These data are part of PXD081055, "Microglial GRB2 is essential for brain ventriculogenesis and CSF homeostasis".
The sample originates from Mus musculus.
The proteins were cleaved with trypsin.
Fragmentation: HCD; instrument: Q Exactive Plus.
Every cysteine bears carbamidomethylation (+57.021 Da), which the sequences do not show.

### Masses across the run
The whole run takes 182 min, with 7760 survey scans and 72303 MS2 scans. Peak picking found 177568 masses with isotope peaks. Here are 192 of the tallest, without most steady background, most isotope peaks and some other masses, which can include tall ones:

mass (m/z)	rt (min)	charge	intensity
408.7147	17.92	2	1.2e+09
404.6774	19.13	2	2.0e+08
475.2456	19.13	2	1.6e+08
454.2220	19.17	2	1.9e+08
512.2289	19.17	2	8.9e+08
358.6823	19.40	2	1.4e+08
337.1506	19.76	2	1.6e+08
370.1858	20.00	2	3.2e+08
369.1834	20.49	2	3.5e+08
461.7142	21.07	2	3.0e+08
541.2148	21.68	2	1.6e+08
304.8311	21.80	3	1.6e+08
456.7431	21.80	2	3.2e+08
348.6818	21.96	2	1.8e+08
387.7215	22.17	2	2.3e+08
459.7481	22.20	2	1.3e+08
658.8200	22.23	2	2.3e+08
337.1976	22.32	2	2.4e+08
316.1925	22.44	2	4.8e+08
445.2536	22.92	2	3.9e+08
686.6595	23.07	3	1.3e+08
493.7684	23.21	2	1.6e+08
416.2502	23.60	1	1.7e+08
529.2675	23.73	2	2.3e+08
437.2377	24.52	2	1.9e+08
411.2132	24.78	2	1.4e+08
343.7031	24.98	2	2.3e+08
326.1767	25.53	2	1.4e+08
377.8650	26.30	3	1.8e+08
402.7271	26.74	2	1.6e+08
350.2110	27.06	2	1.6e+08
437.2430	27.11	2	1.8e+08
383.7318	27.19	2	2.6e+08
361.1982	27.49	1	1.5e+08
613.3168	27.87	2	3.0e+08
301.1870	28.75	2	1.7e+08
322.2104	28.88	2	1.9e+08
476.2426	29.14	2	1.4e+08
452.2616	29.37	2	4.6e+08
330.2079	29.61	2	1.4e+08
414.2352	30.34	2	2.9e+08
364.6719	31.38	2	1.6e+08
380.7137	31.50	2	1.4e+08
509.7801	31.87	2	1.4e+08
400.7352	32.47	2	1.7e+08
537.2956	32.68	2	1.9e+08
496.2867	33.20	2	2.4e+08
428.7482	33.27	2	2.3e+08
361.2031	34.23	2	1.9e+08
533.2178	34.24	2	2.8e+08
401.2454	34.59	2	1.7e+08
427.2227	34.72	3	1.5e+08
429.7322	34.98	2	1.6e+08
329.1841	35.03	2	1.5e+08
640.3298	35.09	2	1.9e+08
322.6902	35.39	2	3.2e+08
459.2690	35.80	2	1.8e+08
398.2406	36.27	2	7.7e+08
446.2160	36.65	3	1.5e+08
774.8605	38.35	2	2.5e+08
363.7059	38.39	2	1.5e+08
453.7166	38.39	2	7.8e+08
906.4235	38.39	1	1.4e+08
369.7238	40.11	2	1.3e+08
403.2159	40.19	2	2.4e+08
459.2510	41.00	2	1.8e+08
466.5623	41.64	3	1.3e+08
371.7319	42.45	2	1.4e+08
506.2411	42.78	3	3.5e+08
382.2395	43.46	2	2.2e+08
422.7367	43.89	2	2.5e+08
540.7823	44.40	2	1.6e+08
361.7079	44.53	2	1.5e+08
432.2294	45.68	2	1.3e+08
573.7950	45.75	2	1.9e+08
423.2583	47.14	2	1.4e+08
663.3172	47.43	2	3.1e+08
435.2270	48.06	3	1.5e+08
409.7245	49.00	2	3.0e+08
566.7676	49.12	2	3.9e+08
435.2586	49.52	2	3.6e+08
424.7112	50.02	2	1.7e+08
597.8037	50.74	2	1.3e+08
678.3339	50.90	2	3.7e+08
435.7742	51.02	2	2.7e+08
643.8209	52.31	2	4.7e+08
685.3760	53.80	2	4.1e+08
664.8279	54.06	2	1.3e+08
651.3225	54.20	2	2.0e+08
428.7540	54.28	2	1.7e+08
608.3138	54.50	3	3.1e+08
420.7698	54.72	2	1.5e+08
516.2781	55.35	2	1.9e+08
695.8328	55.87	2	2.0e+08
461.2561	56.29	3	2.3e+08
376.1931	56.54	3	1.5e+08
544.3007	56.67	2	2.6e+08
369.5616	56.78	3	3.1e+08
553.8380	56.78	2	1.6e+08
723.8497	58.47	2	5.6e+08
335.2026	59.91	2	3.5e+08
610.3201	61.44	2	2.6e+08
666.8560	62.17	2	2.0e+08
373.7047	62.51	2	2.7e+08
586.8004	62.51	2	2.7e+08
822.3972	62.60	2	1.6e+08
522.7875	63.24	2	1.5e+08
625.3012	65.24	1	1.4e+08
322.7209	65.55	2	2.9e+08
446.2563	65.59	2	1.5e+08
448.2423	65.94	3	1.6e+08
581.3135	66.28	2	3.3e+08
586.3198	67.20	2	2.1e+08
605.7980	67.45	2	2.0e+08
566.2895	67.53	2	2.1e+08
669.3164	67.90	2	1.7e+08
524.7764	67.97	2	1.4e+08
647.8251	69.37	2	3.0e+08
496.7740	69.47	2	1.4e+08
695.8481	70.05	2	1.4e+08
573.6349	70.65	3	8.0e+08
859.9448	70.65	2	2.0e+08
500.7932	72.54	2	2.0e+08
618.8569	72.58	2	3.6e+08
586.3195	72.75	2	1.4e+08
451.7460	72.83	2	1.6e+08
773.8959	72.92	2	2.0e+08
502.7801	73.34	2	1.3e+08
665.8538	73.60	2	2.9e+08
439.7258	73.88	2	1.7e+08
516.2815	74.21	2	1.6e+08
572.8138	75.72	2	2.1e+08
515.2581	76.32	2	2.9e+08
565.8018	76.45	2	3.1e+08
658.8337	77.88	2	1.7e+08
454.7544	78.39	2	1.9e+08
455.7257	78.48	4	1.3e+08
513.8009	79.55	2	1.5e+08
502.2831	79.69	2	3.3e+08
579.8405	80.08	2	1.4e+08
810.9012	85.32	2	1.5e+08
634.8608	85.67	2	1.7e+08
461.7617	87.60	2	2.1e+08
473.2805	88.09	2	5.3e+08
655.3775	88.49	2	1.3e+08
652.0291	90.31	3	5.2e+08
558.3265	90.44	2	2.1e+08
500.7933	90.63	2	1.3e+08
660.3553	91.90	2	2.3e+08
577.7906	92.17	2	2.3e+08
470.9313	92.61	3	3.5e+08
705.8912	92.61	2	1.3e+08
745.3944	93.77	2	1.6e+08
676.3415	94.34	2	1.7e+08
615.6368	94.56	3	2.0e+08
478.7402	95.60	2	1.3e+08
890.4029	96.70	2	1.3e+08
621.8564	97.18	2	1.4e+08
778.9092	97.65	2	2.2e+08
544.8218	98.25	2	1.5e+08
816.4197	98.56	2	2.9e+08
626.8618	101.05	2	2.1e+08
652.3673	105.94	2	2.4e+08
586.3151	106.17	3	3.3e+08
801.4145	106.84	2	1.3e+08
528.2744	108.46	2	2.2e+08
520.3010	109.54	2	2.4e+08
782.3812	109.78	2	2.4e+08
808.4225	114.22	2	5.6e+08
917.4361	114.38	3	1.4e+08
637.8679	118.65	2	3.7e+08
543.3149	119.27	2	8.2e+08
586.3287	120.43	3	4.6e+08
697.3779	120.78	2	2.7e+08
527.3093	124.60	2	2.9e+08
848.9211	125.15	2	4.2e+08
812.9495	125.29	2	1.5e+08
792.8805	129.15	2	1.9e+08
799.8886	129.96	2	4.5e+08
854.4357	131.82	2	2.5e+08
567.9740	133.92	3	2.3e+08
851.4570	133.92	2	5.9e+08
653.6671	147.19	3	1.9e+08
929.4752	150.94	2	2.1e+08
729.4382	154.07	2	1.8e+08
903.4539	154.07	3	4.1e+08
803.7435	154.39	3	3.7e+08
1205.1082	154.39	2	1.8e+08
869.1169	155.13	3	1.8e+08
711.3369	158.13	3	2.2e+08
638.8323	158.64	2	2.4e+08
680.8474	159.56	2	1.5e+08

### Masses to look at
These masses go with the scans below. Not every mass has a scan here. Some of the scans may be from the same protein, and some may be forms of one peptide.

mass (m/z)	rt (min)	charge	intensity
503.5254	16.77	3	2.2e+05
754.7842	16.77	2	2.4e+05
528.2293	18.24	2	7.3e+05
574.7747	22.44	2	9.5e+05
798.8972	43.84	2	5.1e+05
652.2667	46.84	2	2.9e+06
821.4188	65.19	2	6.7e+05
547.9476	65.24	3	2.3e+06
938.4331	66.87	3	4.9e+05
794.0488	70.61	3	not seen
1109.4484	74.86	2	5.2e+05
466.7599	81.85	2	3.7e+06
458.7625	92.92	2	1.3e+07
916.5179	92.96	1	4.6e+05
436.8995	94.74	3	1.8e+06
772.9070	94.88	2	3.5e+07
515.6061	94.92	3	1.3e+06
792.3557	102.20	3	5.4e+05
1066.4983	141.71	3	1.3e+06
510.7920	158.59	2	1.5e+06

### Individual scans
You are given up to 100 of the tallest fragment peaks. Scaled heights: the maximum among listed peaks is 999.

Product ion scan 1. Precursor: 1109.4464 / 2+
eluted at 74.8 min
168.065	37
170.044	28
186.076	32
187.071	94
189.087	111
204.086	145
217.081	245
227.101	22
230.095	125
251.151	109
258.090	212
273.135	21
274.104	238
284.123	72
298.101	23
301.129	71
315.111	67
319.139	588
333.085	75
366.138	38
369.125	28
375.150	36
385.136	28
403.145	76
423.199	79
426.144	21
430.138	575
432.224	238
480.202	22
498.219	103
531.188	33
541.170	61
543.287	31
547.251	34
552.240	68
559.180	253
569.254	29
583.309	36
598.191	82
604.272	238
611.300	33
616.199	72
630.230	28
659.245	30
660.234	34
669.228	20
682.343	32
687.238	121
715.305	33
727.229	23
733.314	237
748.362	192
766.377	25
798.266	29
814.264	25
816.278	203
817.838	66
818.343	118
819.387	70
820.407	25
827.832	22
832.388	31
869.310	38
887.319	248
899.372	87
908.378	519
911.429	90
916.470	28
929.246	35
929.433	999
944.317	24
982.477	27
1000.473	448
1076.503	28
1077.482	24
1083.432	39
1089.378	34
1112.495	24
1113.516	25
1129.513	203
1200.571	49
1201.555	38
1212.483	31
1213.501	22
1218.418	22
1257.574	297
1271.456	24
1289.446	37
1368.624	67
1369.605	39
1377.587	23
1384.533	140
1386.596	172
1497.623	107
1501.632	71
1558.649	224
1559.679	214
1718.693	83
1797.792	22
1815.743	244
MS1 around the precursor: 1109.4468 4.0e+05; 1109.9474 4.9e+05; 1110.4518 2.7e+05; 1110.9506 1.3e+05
Candidates: {"SEGEPCGDEGAEAPVEGDIHY": 0.99}
Peaks accounted for:
m/z 929.433: y8
m/z 319.139: y2
m/z 430.138: int. PCGD
m/z 908.378: y17 2+
m/z 1000.473: y9
m/z 1257.574: y12
m/z 559.180: int. PCGDE
m/z 217.081: b2
m/z 1815.743: y17
m/z 274.104: b3
m/z 604.272: y5
m/z 432.224: y3
m/z 733.314: y6
m/z 258.090: int. PC
m/z 1129.513: y10
m/z 230.095: int. PC-CO
m/z 189.087: a2
m/z 251.151: int. IH
m/z 498.219: int. PVEGD
m/z 187.071: int. EG
m/z 911.429: y8-H2O
m/z 899.372: y17-H2O 2+
m/z 1718.693: y16
m/z 423.199: int. GDIH
m/z 403.145: b4
m/z 333.085: int. CGD
m/z 616.199: int. PCGDEG
m/z 284.123: int. GEP
m/z 301.129: y2-H2O
m/z 1501.632: y14
m/z 315.111: int. PCG
m/z 1289.446: b13
m/z 375.150: a4
m/z 547.251: y4
m/z 660.234: b6
m/z 1089.378: b11
m/z 715.305: y6-H2O
m/z 611.300: int. PVEGDI
m/z 832.388: y7
m/z 385.136: b4-H2O
m/z 814.264: b8-H2O
m/z 1271.456: b13-H2O
m/z 1218.418: b12
m/z 227.101: int. EP

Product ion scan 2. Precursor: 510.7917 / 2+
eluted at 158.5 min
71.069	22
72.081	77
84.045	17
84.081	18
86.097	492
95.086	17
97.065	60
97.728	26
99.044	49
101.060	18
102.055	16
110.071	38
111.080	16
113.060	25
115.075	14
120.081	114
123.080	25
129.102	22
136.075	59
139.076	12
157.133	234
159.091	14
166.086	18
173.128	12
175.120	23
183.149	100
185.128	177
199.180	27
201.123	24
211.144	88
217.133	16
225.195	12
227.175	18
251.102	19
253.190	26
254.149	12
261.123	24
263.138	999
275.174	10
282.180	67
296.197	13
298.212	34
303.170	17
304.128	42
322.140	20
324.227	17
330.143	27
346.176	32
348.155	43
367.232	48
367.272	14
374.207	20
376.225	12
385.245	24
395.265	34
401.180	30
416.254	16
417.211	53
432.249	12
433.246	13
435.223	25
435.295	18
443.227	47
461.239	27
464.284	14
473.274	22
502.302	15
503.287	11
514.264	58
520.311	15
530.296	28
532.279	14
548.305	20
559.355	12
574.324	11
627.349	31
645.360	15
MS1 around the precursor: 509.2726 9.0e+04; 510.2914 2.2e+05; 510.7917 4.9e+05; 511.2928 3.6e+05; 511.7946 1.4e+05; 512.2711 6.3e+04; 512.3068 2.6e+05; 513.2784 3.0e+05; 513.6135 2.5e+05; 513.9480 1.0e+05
Candidates: {"ALLSYPLPF": 0.99}
Peaks accounted for:
m/z 263.138: y2
m/z 86.097: imm. L/I
m/z 157.133: a2
m/z 185.128: b2
m/z 120.081: imm. F
m/z 183.149: int. PL-CO
m/z 211.144: int. PL
m/z 136.075: imm. Y
m/z 367.232: b4-H2O
m/z 348.155: int. SYP
m/z 298.212: b3
m/z 627.349: b6-H2O
m/z 530.296: b5-H2O
m/z 461.239: int. LSYP
m/z 330.143: int. SYP-H2O
m/z 199.180: int. LL-CO
m/z 261.123: int. YP
m/z 385.245: b4
m/z 201.123: int. LS
m/z 473.274: y4
m/z 374.207: int. YPL
m/z 548.305: b5
m/z 251.102: int. SY
m/z 166.086: y1
m/z 227.175: int. LL
m/z 645.360: b6
m/z 520.311: a5
m/z 376.225: y3
m/z 173.128: int. LS-CO

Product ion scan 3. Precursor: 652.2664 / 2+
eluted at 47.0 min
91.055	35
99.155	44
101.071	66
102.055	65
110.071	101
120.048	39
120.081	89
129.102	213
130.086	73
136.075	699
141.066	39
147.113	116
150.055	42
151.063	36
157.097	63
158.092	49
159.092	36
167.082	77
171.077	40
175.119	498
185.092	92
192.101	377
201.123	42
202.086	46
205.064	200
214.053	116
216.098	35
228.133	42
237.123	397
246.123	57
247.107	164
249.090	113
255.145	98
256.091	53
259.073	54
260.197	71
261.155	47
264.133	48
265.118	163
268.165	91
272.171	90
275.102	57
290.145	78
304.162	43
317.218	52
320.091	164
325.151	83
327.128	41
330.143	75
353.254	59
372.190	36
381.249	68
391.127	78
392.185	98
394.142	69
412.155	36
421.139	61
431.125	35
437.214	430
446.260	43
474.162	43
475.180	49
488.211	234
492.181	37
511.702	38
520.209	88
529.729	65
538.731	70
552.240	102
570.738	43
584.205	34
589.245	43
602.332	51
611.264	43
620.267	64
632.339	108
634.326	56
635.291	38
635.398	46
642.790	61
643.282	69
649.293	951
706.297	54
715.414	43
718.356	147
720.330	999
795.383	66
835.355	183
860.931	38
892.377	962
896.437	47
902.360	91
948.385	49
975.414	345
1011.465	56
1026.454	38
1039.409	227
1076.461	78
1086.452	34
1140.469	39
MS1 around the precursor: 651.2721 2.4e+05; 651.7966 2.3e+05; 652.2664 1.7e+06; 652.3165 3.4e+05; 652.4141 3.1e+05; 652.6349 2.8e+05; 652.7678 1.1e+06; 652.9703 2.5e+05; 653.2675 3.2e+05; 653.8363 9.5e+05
Candidates: {"YTM[Oxidation]GDAPDFDR": 0.99}
Peaks accounted for:
m/z 720.330: y6
m/z 892.377: y8
m/z 649.293: y5
m/z 136.075: imm. Y
m/z 175.119: y1
m/z 437.214: y3
m/z 237.123: a2
m/z 975.414: y9-CH4SO
m/z 488.211: y9-CH4SO 2+
m/z 1039.409: y9
m/z 205.064: int. M[Oxidation]G
m/z 835.355: y7
m/z 320.091: int. M[Oxidation]GD
m/z 247.107: b2-H2O
m/z 265.118: b2
m/z 249.090: int. TM[Oxidation]
m/z 552.240: y4
m/z 120.081: imm. F
m/z 520.209: y9 2+
m/z 325.151: y5 2+
m/z 1076.461: y10-CH4SO
m/z 290.145: y2
m/z 391.127: int. M[Oxidation]GDA
m/z 538.731: y10-CH4SO 2+
m/z 394.142: b3-H2O
m/z 620.267: parent-CH4SO 2+
m/z 421.139: int. TM[Oxidation]GD
m/z 158.092: y1-NH3
m/z 475.180: int. PDFD
m/z 570.738: y10 2+
m/z 1140.469: y10
m/z 511.702: y9-NH3 2+
m/z 412.155: b3
m/z 584.205: b5
Likely also present: QYDTYGEEGLK (2+, m/z 651.80): y1 147.113, y2 260.197, y3 317.218, y4 446.260, y7 795.383, y8 896.437, y9 1011.465

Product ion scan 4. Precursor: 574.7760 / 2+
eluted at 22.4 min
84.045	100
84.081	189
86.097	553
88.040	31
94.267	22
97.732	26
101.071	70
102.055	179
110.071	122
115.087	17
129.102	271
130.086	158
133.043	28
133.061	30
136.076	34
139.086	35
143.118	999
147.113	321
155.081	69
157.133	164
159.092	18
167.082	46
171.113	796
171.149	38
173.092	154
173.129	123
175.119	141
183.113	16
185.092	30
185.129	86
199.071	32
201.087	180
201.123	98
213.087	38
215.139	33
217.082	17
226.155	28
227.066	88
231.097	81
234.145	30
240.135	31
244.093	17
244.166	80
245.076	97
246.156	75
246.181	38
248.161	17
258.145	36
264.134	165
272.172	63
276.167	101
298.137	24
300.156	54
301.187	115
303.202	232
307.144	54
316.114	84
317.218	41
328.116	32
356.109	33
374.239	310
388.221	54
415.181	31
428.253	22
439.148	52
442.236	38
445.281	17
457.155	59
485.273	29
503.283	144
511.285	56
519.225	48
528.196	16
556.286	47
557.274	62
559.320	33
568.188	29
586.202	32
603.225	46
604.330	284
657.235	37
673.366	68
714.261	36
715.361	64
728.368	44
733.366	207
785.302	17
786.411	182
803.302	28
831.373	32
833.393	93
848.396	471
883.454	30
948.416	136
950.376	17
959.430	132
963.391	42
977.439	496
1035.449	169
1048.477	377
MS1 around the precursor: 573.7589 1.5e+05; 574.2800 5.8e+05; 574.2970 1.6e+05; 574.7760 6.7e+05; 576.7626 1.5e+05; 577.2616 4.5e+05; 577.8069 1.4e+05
Candidates: {"LSDCNNQGLK": 0.90}
Peaks accounted for:
m/z 86.097: imm. L/I
m/z 147.113: y1
m/z 129.102: y1-H2O
m/z 84.081: imm. K-NH3
m/z 1035.449: y9
m/z 130.086: y1-NH3
m/z 948.416: y8
m/z 173.129: a2
m/z 84.045: imm. Q-NH3
m/z 201.123: b2
m/z 833.393: y7
m/z 101.071: imm. Q
m/z 673.366: y6
m/z 317.218: y3
m/z 559.320: y5
m/z 88.040: imm. D
m/z 133.043: imm. C(cam)
m/z 298.137: b3-H2O
m/z 428.253: y4-NH3
m/z 445.281: y4
m/z 183.113: b2-H2O
Likely also present: VAEDETEAGVK (2+, m/z 574.28): b2 171.113, y2 246.181, b3 300.156, y3 303.202, y4 374.239, b4 415.181, y5 503.283, y6 604.330, y8 848.396, y9 977.439, y10 1048.477

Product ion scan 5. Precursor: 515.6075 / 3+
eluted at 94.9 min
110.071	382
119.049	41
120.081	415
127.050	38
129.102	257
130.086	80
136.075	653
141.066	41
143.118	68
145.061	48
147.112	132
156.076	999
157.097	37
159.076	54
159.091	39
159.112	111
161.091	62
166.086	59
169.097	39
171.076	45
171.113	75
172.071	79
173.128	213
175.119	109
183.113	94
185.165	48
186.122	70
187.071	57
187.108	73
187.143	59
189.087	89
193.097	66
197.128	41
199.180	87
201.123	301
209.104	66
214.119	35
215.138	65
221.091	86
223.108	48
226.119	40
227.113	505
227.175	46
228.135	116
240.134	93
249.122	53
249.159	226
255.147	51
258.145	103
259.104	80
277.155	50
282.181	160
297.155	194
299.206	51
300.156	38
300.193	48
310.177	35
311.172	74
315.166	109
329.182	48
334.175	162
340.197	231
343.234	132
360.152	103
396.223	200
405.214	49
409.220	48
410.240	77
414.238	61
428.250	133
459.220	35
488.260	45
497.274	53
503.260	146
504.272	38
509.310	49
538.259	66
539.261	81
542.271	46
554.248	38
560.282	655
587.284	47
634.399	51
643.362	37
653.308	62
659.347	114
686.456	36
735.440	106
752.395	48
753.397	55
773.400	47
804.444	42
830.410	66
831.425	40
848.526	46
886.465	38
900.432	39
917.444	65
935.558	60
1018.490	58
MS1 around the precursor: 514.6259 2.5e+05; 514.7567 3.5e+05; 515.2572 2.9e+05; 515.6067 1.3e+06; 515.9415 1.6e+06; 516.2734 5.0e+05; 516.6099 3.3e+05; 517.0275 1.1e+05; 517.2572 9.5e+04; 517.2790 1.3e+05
Candidates: {"ISVAGVTSGNVGYLAH": 0.99}
Peaks accounted for:
m/z 156.076: y1
m/z 560.282: y5
m/z 136.075: imm. Y
m/z 227.113: y2
m/z 110.071: imm. H
m/z 201.123: b2
m/z 129.102: int. GV-CO
m/z 340.197: y3
m/z 249.159: int. YL-CO
m/z 173.128: a2
m/z 334.175: int. GYL
m/z 282.181: b3-H2O
m/z 503.260: y4
m/z 428.250: b5
m/z 228.135: int. VAG
m/z 659.347: y6
m/z 159.112: int. SV-CO
m/z 315.166: int. SVAG
m/z 258.145: int. SVA
m/z 360.152: int. TSGN
m/z 183.113: b2-H2O
m/z 240.134: int. SVA-H2O
m/z 189.087: int. TS
m/z 221.091: int. GY
m/z 259.104: int. SGN
m/z 172.071: int. GN
m/z 410.240: b5-H2O
m/z 171.113: int. VA
m/z 187.108: int. SV
m/z 186.122: int. NV-CO
m/z 143.118: int. VA-CO
m/z 209.104: y2-H2O
m/z 193.097: int. GY-CO
m/z 830.410: y8
m/z 917.444: y9
m/z 161.091: int. TS-CO
m/z 1018.490: y10
m/z 277.155: int. YL
m/z 405.214: int. GYLA
m/z 509.310: b6-H2O
m/z 329.182: int. AGVT
m/z 300.193: b3
m/z 145.061: int. SG
m/z 773.400: y7
m/z 171.076: int. TS-H2O
m/z 169.097: int. SV-H2O
m/z 886.465: b10
m/z 127.050: int. SG-H2O
m/z 157.097: int. GV
m/z 214.119: int. NV

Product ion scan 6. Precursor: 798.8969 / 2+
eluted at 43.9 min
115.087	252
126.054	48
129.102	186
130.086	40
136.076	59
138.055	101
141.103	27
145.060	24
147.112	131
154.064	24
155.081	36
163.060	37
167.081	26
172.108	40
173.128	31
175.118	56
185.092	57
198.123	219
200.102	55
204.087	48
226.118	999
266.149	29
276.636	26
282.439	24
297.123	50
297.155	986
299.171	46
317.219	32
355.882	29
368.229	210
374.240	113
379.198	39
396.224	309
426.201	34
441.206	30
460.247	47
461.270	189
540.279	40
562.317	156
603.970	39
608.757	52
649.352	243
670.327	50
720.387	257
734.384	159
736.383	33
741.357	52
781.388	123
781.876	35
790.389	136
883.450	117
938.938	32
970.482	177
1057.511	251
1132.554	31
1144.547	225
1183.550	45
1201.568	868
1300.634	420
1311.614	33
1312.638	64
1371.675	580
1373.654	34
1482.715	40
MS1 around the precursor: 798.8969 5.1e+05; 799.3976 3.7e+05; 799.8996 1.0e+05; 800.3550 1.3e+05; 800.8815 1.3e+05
Candidates: {"PQAVGSSSYASTSGGLK": 0.99}
Peaks accounted for:
m/z 226.118: b2
m/z 297.155: b3
m/z 1201.568: y13
m/z 1371.675: y15
m/z 1300.634: y14
m/z 396.224: b4
m/z 720.387: y8
m/z 1057.511: y11
m/z 649.352: y7
m/z 1144.547: y12
m/z 198.123: a2
m/z 368.229: a4
m/z 461.270: y5
m/z 129.102: y1-H2O
m/z 970.482: y10
m/z 562.317: y6
m/z 790.389: parent-NH3 2+
m/z 147.112: y1
m/z 883.450: y9
m/z 374.240: y4
m/z 136.076: imm. Y
m/z 200.102: int. QA
m/z 741.357: y16-H2O 2+
m/z 299.171: int. QAV
m/z 1183.550: y13-H2O
m/z 172.108: int. QA-CO
m/z 130.086: y1-NH3
m/z 1482.715: y16-NH3
m/z 540.279: b6
m/z 379.198: b4-NH3
m/z 317.219: y3
m/z 145.060: int. GS

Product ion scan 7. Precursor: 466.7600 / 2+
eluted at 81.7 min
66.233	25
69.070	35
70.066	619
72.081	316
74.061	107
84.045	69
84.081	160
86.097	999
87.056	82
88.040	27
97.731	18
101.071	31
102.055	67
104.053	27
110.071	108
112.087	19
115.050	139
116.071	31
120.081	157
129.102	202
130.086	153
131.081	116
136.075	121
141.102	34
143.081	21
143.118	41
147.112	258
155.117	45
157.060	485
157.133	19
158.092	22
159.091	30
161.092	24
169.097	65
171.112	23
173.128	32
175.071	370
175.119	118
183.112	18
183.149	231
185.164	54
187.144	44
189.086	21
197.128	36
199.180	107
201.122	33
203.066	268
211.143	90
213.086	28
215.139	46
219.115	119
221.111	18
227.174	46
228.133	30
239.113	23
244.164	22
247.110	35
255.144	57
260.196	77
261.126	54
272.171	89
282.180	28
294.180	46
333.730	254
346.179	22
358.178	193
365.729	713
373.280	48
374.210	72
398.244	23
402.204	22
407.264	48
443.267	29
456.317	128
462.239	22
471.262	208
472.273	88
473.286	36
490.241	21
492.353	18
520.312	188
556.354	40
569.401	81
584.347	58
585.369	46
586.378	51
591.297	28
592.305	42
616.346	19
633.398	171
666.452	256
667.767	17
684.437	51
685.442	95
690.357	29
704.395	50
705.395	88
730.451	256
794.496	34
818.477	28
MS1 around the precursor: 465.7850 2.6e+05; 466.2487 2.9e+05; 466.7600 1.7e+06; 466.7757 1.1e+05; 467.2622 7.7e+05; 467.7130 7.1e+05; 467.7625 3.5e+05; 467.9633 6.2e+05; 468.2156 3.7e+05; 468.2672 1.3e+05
Candidates: {"SDPIM[Oxidation]LLK": 0.99}
Peaks accounted for:
m/z 86.097: imm. L/I
m/z 365.729: y6 2+
m/z 70.066: imm. P
m/z 175.071: a2
m/z 203.066: b2
m/z 147.112: y1
m/z 666.452: y6-CH4SO
m/z 730.451: y6
m/z 333.730: y6-CH4SO 2+
m/z 471.262: int. PIM[Oxidation]L
m/z 129.102: y1-H2O
m/z 358.178: int. PIM[Oxidation]
m/z 520.312: y4
m/z 633.398: y5
m/z 84.081: imm. K-NH3
m/z 130.086: y1-NH3
m/z 456.317: y4-CH4SO
m/z 569.401: y5-CH4SO
m/z 260.196: y2
m/z 374.210: int. IM[Oxidation]L
m/z 584.347: int. PIM[Oxidation]LL
m/z 373.280: y3
m/z 88.040: imm. D
m/z 104.053: imm. M

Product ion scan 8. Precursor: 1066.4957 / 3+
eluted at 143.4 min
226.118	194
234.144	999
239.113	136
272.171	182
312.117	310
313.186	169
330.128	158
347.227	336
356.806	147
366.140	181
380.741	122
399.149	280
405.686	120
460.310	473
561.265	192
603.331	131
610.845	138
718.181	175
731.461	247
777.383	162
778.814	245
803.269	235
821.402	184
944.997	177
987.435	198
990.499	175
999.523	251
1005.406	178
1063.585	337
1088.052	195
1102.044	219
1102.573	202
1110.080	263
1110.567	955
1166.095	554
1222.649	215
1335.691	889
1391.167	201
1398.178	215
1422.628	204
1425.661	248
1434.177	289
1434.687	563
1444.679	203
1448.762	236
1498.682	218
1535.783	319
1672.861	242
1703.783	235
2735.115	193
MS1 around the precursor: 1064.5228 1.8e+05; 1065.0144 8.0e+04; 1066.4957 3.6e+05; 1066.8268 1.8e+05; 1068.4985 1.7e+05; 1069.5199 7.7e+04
Candidates: unknown

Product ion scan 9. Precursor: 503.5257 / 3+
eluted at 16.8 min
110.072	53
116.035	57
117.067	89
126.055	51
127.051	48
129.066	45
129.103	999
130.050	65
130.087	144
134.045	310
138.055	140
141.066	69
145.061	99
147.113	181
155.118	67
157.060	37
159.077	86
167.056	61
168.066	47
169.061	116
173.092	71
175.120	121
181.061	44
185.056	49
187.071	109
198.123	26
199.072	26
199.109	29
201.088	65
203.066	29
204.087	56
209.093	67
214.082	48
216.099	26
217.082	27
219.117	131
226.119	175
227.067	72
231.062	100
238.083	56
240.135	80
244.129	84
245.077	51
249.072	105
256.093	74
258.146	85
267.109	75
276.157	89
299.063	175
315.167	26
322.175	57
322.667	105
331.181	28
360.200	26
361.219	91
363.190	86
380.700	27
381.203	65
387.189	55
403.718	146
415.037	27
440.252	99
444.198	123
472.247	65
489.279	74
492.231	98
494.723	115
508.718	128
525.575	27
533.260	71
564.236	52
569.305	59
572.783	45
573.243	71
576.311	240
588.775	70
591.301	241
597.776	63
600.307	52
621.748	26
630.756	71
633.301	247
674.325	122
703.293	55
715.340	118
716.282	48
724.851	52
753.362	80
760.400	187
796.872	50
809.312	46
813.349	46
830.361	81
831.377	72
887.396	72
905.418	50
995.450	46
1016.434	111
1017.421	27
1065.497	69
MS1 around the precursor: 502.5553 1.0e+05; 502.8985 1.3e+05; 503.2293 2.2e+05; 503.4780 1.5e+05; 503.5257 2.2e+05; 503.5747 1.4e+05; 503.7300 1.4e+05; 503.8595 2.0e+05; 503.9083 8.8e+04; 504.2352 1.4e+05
Candidates: {"KRDAEDDGEEDDD": 0.99}
Peaks accounted for:
m/z 134.045: y1
m/z 508.718: b9 2+
m/z 444.198: b8 2+
m/z 715.340: b6
m/z 1016.434: b9
m/z 249.072: y2
m/z 231.062: y2-H2O
m/z 830.361: b7
m/z 887.396: b8
m/z 573.243: b10 2+
m/z 630.756: b11 2+
m/z 116.035: y1-H2O
m/z 600.307: b5
m/z 564.236: b10-H2O 2+
m/z 813.349: b7-NH3
m/z 621.748: b11-H2O 2+

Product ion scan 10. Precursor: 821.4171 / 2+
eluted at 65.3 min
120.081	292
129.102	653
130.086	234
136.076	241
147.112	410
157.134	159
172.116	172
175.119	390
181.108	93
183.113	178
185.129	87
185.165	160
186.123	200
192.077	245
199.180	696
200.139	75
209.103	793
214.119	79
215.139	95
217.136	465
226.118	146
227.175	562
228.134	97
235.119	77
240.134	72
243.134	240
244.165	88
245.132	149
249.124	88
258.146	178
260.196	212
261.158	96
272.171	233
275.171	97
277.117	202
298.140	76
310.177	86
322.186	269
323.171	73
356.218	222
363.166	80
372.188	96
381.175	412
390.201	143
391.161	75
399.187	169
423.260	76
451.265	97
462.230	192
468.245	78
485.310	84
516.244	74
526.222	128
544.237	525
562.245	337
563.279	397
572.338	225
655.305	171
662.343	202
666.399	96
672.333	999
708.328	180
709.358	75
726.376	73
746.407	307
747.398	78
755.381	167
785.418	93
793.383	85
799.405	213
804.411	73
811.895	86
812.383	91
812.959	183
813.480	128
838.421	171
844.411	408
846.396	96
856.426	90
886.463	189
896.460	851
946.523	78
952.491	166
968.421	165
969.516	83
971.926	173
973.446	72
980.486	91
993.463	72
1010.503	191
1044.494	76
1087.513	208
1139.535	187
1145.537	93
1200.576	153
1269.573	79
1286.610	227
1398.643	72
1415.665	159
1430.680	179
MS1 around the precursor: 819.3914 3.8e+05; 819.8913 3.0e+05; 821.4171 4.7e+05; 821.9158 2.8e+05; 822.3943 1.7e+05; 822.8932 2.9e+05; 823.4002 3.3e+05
Candidates: {"ILEFENPHVTSNNK": 0.99}
Peaks accounted for:
m/z 896.460: y8
m/z 199.180: a2
m/z 129.102: y1-H2O
m/z 227.175: b2
m/z 147.112: y1
m/z 563.279: y5
m/z 120.081: imm. F
m/z 130.086: y1-NH3
m/z 1286.610: y11
m/z 356.218: b3
m/z 799.405: y7
m/z 662.343: y6
m/z 462.230: y4
m/z 1010.503: y9
m/z 1139.535: y10
m/z 708.328: y12 2+
m/z 952.491: a8
m/z 1415.665: y12
m/z 390.201: int. LEF
m/z 261.158: y2
m/z 980.486: b8
m/z 1269.573: y11-NH3
m/z 391.161: int. FEN
m/z 1398.643: y12-NH3
m/z 993.463: y9-NH3

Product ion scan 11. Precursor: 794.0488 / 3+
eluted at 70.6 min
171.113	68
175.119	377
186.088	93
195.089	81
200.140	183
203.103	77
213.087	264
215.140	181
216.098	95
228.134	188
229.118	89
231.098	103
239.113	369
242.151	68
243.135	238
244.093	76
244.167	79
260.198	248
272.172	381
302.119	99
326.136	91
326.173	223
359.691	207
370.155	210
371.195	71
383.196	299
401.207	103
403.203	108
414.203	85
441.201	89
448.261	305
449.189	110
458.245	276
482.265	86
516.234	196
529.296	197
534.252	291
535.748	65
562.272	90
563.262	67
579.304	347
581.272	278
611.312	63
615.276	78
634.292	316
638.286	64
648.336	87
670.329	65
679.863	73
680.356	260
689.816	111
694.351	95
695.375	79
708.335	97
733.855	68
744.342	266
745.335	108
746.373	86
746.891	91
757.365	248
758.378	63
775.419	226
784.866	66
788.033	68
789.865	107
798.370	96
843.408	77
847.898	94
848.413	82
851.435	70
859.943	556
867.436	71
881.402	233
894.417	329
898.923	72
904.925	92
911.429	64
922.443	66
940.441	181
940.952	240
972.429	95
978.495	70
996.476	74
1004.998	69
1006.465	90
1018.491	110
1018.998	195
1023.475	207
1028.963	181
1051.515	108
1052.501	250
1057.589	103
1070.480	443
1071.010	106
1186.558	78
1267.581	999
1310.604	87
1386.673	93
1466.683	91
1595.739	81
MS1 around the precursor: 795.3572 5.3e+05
Candidates: {"ETIGVANVEAQPFEHSSSSHPR via the M+1 peak": 0.99}
Peaks accounted for:
m/z 1267.581: y11
m/z 272.172: y2
m/z 175.119: y1
m/z 894.417: y8
m/z 634.292: y11 2+
m/z 383.196: b4-H2O
m/z 213.087: b2-H2O
m/z 757.365: y7
m/z 326.173: b3-H2O
m/z 1023.475: y9
m/z 1018.998: y19 2+ M+1
m/z 228.134: int. GVA
m/z 940.441: y17 2+
m/z 689.816: y12-NH3 2+
m/z 1018.491: y19 2+
m/z 789.865: y14-NH3 2+
m/z 231.098: b2
m/z 401.207: b4
m/z 798.370: y14 2+
m/z 847.898: y15 2+
m/z 904.925: y16 2+
m/z 1466.683: y13
m/z 482.265: b5-H2O
m/z 414.203: int. ANVE
m/z 1595.739: y14
m/z 203.103: a2
m/z 898.923: b17 2+
m/z 733.855: y13 2+
m/z 788.033: parent-NH3 3+
m/z 670.329: y6

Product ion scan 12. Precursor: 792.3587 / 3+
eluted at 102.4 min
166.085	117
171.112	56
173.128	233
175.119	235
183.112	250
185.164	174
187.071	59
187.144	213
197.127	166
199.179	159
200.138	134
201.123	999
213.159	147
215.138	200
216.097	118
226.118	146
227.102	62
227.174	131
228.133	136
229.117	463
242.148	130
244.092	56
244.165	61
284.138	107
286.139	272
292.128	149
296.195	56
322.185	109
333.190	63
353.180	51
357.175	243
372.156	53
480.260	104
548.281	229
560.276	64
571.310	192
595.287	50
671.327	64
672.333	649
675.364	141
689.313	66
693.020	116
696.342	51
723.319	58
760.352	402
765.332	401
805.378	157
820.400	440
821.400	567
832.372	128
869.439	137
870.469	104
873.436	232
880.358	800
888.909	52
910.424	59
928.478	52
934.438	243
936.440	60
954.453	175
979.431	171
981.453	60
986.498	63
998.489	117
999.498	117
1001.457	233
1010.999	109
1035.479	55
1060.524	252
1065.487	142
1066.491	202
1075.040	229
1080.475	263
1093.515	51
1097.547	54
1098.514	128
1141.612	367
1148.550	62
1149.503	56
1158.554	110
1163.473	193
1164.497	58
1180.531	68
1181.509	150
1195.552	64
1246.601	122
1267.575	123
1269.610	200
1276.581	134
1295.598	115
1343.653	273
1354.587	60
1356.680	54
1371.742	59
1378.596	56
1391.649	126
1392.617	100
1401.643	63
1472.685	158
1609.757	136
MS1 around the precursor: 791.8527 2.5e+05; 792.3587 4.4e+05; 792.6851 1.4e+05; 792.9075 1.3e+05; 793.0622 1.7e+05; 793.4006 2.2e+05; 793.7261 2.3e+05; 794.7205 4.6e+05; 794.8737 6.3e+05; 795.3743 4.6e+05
Candidates: unidentified
Seems to contain ions of: IDSSNMNPQDFWK (2+, m/z 791.36): b2 229.117, y2 333.190, y3 480.260, y4 595.287, y6 820.400, y7 934.438, y8 1065.487

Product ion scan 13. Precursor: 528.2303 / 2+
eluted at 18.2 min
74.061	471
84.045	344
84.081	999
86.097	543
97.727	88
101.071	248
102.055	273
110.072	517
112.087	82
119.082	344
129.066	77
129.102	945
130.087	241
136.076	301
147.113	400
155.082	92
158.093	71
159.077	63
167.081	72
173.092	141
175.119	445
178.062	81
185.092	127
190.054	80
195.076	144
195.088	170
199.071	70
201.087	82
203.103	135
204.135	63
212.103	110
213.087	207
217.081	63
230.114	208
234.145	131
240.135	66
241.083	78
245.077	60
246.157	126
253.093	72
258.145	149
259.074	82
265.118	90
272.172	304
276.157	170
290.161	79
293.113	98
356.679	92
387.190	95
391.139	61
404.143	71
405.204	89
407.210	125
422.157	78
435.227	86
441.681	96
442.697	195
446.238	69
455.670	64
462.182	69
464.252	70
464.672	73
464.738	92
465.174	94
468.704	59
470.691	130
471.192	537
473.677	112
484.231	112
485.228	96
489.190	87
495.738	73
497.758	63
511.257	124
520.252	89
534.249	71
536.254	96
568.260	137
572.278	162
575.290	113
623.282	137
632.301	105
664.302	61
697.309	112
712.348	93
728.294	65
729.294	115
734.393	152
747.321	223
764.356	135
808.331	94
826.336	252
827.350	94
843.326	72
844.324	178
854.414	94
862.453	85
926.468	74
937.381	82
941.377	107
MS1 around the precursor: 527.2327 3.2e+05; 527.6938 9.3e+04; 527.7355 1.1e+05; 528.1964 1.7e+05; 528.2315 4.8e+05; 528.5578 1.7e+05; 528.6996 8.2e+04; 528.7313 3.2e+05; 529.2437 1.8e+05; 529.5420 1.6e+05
Candidates: {"TQEEYEEK": 0.99}
Peaks accounted for:
m/z 84.081: imm. K-NH3
m/z 129.102: y1-H2O
m/z 74.061: a1
m/z 147.113: y1
m/z 84.045: imm. E-H2O
m/z 136.076: imm. Y
m/z 102.055: imm. E
m/z 826.336: y6
m/z 101.071: imm. Q
m/z 130.087: y1-NH3
m/z 230.114: b2
m/z 213.087: b2-NH3
m/z 276.157: y2
m/z 258.145: y2-H2O
m/z 568.260: y4
m/z 697.309: y5
m/z 212.103: b2-H2O
m/z 387.190: y3-H2O
m/z 808.331: y6-H2O
m/z 405.204: y3
m/z 937.381: y7-NH3
m/z 422.157: int. EEY
m/z 404.143: int. EEY-H2O
m/z 468.704: y7-H2O 2+

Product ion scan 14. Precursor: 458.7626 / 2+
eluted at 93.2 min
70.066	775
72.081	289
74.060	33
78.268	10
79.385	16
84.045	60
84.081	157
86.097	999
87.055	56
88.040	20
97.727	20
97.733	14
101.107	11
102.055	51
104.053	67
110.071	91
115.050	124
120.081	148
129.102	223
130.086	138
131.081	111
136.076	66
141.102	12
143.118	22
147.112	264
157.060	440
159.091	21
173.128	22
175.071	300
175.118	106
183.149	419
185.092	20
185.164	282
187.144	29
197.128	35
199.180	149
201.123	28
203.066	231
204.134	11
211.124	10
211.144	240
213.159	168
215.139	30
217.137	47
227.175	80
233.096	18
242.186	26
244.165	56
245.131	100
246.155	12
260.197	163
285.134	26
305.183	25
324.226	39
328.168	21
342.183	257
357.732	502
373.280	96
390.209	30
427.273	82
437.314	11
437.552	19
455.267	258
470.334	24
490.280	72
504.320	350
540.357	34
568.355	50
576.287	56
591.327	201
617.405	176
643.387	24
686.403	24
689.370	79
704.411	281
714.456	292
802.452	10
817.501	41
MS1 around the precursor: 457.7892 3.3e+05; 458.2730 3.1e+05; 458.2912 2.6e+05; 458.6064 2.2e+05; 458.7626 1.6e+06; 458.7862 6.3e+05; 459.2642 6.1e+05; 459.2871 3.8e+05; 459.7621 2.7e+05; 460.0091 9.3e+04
Against scan 7, this peptide measures about 15.99 Da lighter. Shared peaks include scan 7's b2, y1, y2 and y3. Moved by the same mass, divided by the ion's charge: that scan's y4 to 504.320, y5 to 617.405, y6 to 714.456, y6 2+ to 357.732.
Candidates: {"SDPIMLLK": 0.99}
Peaks accounted for:
m/z 86.097: imm. L/I
m/z 70.066: imm. P
m/z 357.732: y6 2+
m/z 183.149: int. PI-CO
m/z 504.320: y4
m/z 175.071: a2
m/z 714.456: y6
m/z 147.112: y1
m/z 455.267: int. PIML
m/z 342.183: int. PIM
m/z 211.144: int. PI
m/z 203.066: b2
m/z 129.102: y1-H2O
m/z 617.405: y5
m/z 260.197: y2
m/z 84.081: imm. K-NH3
m/z 199.180: int. LL-CO
m/z 130.086: y1-NH3
m/z 245.131: int. IM
m/z 373.280: y3
m/z 227.175: int. LL
m/z 104.053: imm. M
m/z 568.355: int. PIMLL
m/z 217.137: int. IM-CO
m/z 242.186: y2-H2O
m/z 88.040: imm. D
m/z 101.107: imm. K

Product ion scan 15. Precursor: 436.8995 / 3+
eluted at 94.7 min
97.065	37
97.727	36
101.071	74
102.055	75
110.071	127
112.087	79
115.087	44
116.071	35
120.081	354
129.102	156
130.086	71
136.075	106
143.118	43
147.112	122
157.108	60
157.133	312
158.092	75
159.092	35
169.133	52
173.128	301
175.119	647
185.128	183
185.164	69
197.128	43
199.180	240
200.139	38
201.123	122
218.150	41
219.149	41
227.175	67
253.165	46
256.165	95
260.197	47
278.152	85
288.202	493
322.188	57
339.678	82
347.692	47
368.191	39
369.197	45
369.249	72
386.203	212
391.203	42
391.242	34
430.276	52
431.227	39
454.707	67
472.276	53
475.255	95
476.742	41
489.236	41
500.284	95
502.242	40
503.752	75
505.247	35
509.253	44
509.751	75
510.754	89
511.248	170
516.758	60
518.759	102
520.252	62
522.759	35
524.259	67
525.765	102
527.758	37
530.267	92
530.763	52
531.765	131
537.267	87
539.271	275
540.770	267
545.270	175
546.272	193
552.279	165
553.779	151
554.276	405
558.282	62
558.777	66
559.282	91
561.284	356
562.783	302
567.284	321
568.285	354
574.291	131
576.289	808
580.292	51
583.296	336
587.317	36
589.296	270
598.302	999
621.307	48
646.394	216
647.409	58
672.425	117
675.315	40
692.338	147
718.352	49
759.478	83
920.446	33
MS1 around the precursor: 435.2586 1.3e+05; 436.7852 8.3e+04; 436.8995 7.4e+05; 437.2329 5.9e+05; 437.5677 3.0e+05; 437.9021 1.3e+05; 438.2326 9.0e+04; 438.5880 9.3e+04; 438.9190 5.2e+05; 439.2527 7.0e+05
Candidates: unknown

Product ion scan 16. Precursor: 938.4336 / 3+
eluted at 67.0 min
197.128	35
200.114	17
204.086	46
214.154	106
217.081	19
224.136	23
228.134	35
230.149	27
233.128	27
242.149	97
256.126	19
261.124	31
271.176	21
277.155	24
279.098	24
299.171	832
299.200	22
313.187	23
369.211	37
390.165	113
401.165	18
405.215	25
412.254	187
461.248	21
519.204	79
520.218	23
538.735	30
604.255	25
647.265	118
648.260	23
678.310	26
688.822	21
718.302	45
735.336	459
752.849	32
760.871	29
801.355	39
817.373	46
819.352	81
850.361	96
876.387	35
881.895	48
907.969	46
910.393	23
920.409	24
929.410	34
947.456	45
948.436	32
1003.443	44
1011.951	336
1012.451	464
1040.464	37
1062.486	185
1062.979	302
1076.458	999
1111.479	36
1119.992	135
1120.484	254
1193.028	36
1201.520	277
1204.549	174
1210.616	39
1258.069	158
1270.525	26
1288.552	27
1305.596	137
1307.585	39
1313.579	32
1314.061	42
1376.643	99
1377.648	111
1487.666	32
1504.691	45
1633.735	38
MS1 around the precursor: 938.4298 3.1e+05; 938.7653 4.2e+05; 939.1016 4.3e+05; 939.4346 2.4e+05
Candidates: {"AVQLYDTPYEEQATKPEDGGSSGQSR": 0.99}
Peaks accounted for:
m/z 1076.458: y11
m/z 299.171: b3
m/z 1012.451: y19 2+ M+1
m/z 735.336: y8
m/z 1011.951: y19 2+
m/z 1062.979: y20 2+ M+1
m/z 1201.520: y22 2+
m/z 1120.484: y21 2+ M+1
m/z 412.254: b4
m/z 1062.486: y20 2+
m/z 1204.549: y12
m/z 1258.069: y23 2+
m/z 1305.596: y13
m/z 1119.992: y21 2+
m/z 647.265: int. PYEEQ
m/z 390.165: int. PYE
m/z 1377.648: y14 M+1
m/z 214.154: int. QL-CO
m/z 1376.643: y14
m/z 242.149: int. QL
m/z 850.361: y9
m/z 519.204: int. PYEE
m/z 881.895: y17 2+
m/z 817.373: y16 2+
m/z 718.302: y8-NH3
m/z 1504.691: y15
m/z 1003.443: y19-NH3 2+
m/z 1633.735: y16
m/z 1111.479: y21-NH3 2+
m/z 228.134: int. VQ
m/z 1313.579: y24-NH3 2+
m/z 752.849: y15 2+
m/z 1487.666: y15-NH3
m/z 261.124: int. PY
m/z 538.735: y11 2+
m/z 230.149: int. TK
m/z 233.128: int. PY-CO
m/z 678.310: y7
m/z 405.215: int. QLY
m/z 279.098: int. YD
m/z 277.155: int. LY
m/z 688.822: y14 2+
m/z 271.176: a3
m/z 217.081: int. DT

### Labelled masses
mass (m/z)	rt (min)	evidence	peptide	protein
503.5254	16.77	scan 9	KRDAEDDGEEDDD	Anp32e
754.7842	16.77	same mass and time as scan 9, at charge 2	KRDAEDDGEEDDD	Anp32e
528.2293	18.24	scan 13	TQEEYEEK	Vcan
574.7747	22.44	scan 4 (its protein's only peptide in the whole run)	LSDCNNQGLK	Rnf157 (rests on one peptide)
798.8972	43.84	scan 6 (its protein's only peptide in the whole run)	PQAVGSSSYASTSGGLK	Abraxas2 (rests on one peptide)
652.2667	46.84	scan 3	YTM[Oxidation]GDAPDFDR	Gstm1
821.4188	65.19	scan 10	ILEFENPHVTSNNK	Ift22
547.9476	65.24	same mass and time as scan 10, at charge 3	ILEFENPHVTSNNK	Ift22
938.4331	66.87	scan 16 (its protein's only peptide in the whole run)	AVQLYDTPYEEQATKPEDGGSSGQSR	Shd (rests on one peptide)
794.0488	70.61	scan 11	ETIGVANVEAQPFEHSSSSHPR via the M+1 peak	Vcan
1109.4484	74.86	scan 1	SEGEPCGDEGAEAPVEGDIHY	Slc32a1
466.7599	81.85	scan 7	SDPIM[Oxidation]LLK	Pdha1
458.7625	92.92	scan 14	SDPIMLLK	Pdha1
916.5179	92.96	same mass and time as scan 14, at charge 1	SDPIMLLK	Pdha1
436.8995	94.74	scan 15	no label	-
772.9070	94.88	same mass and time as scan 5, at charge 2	ISVAGVTSGNVGYLAH	Got2
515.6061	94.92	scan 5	ISVAGVTSGNVGYLAH	Got2
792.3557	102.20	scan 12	no label	-
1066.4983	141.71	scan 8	no label	-
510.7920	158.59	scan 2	ALLSYPLPF	Slc32a1

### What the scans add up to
- Scans 1 and 2: 2 peptides of Vesicular inhibitory amino acid transporter (Slc32a1, O35633). These scans cover residues 65-85 and 390-398 of its 525 residues.
- Scans 11 and 13: 2 peptides of Versican core protein (Vcan, Q62059). These scans cover residues 1767-1788 and 2721-2728 of its 3357 residues.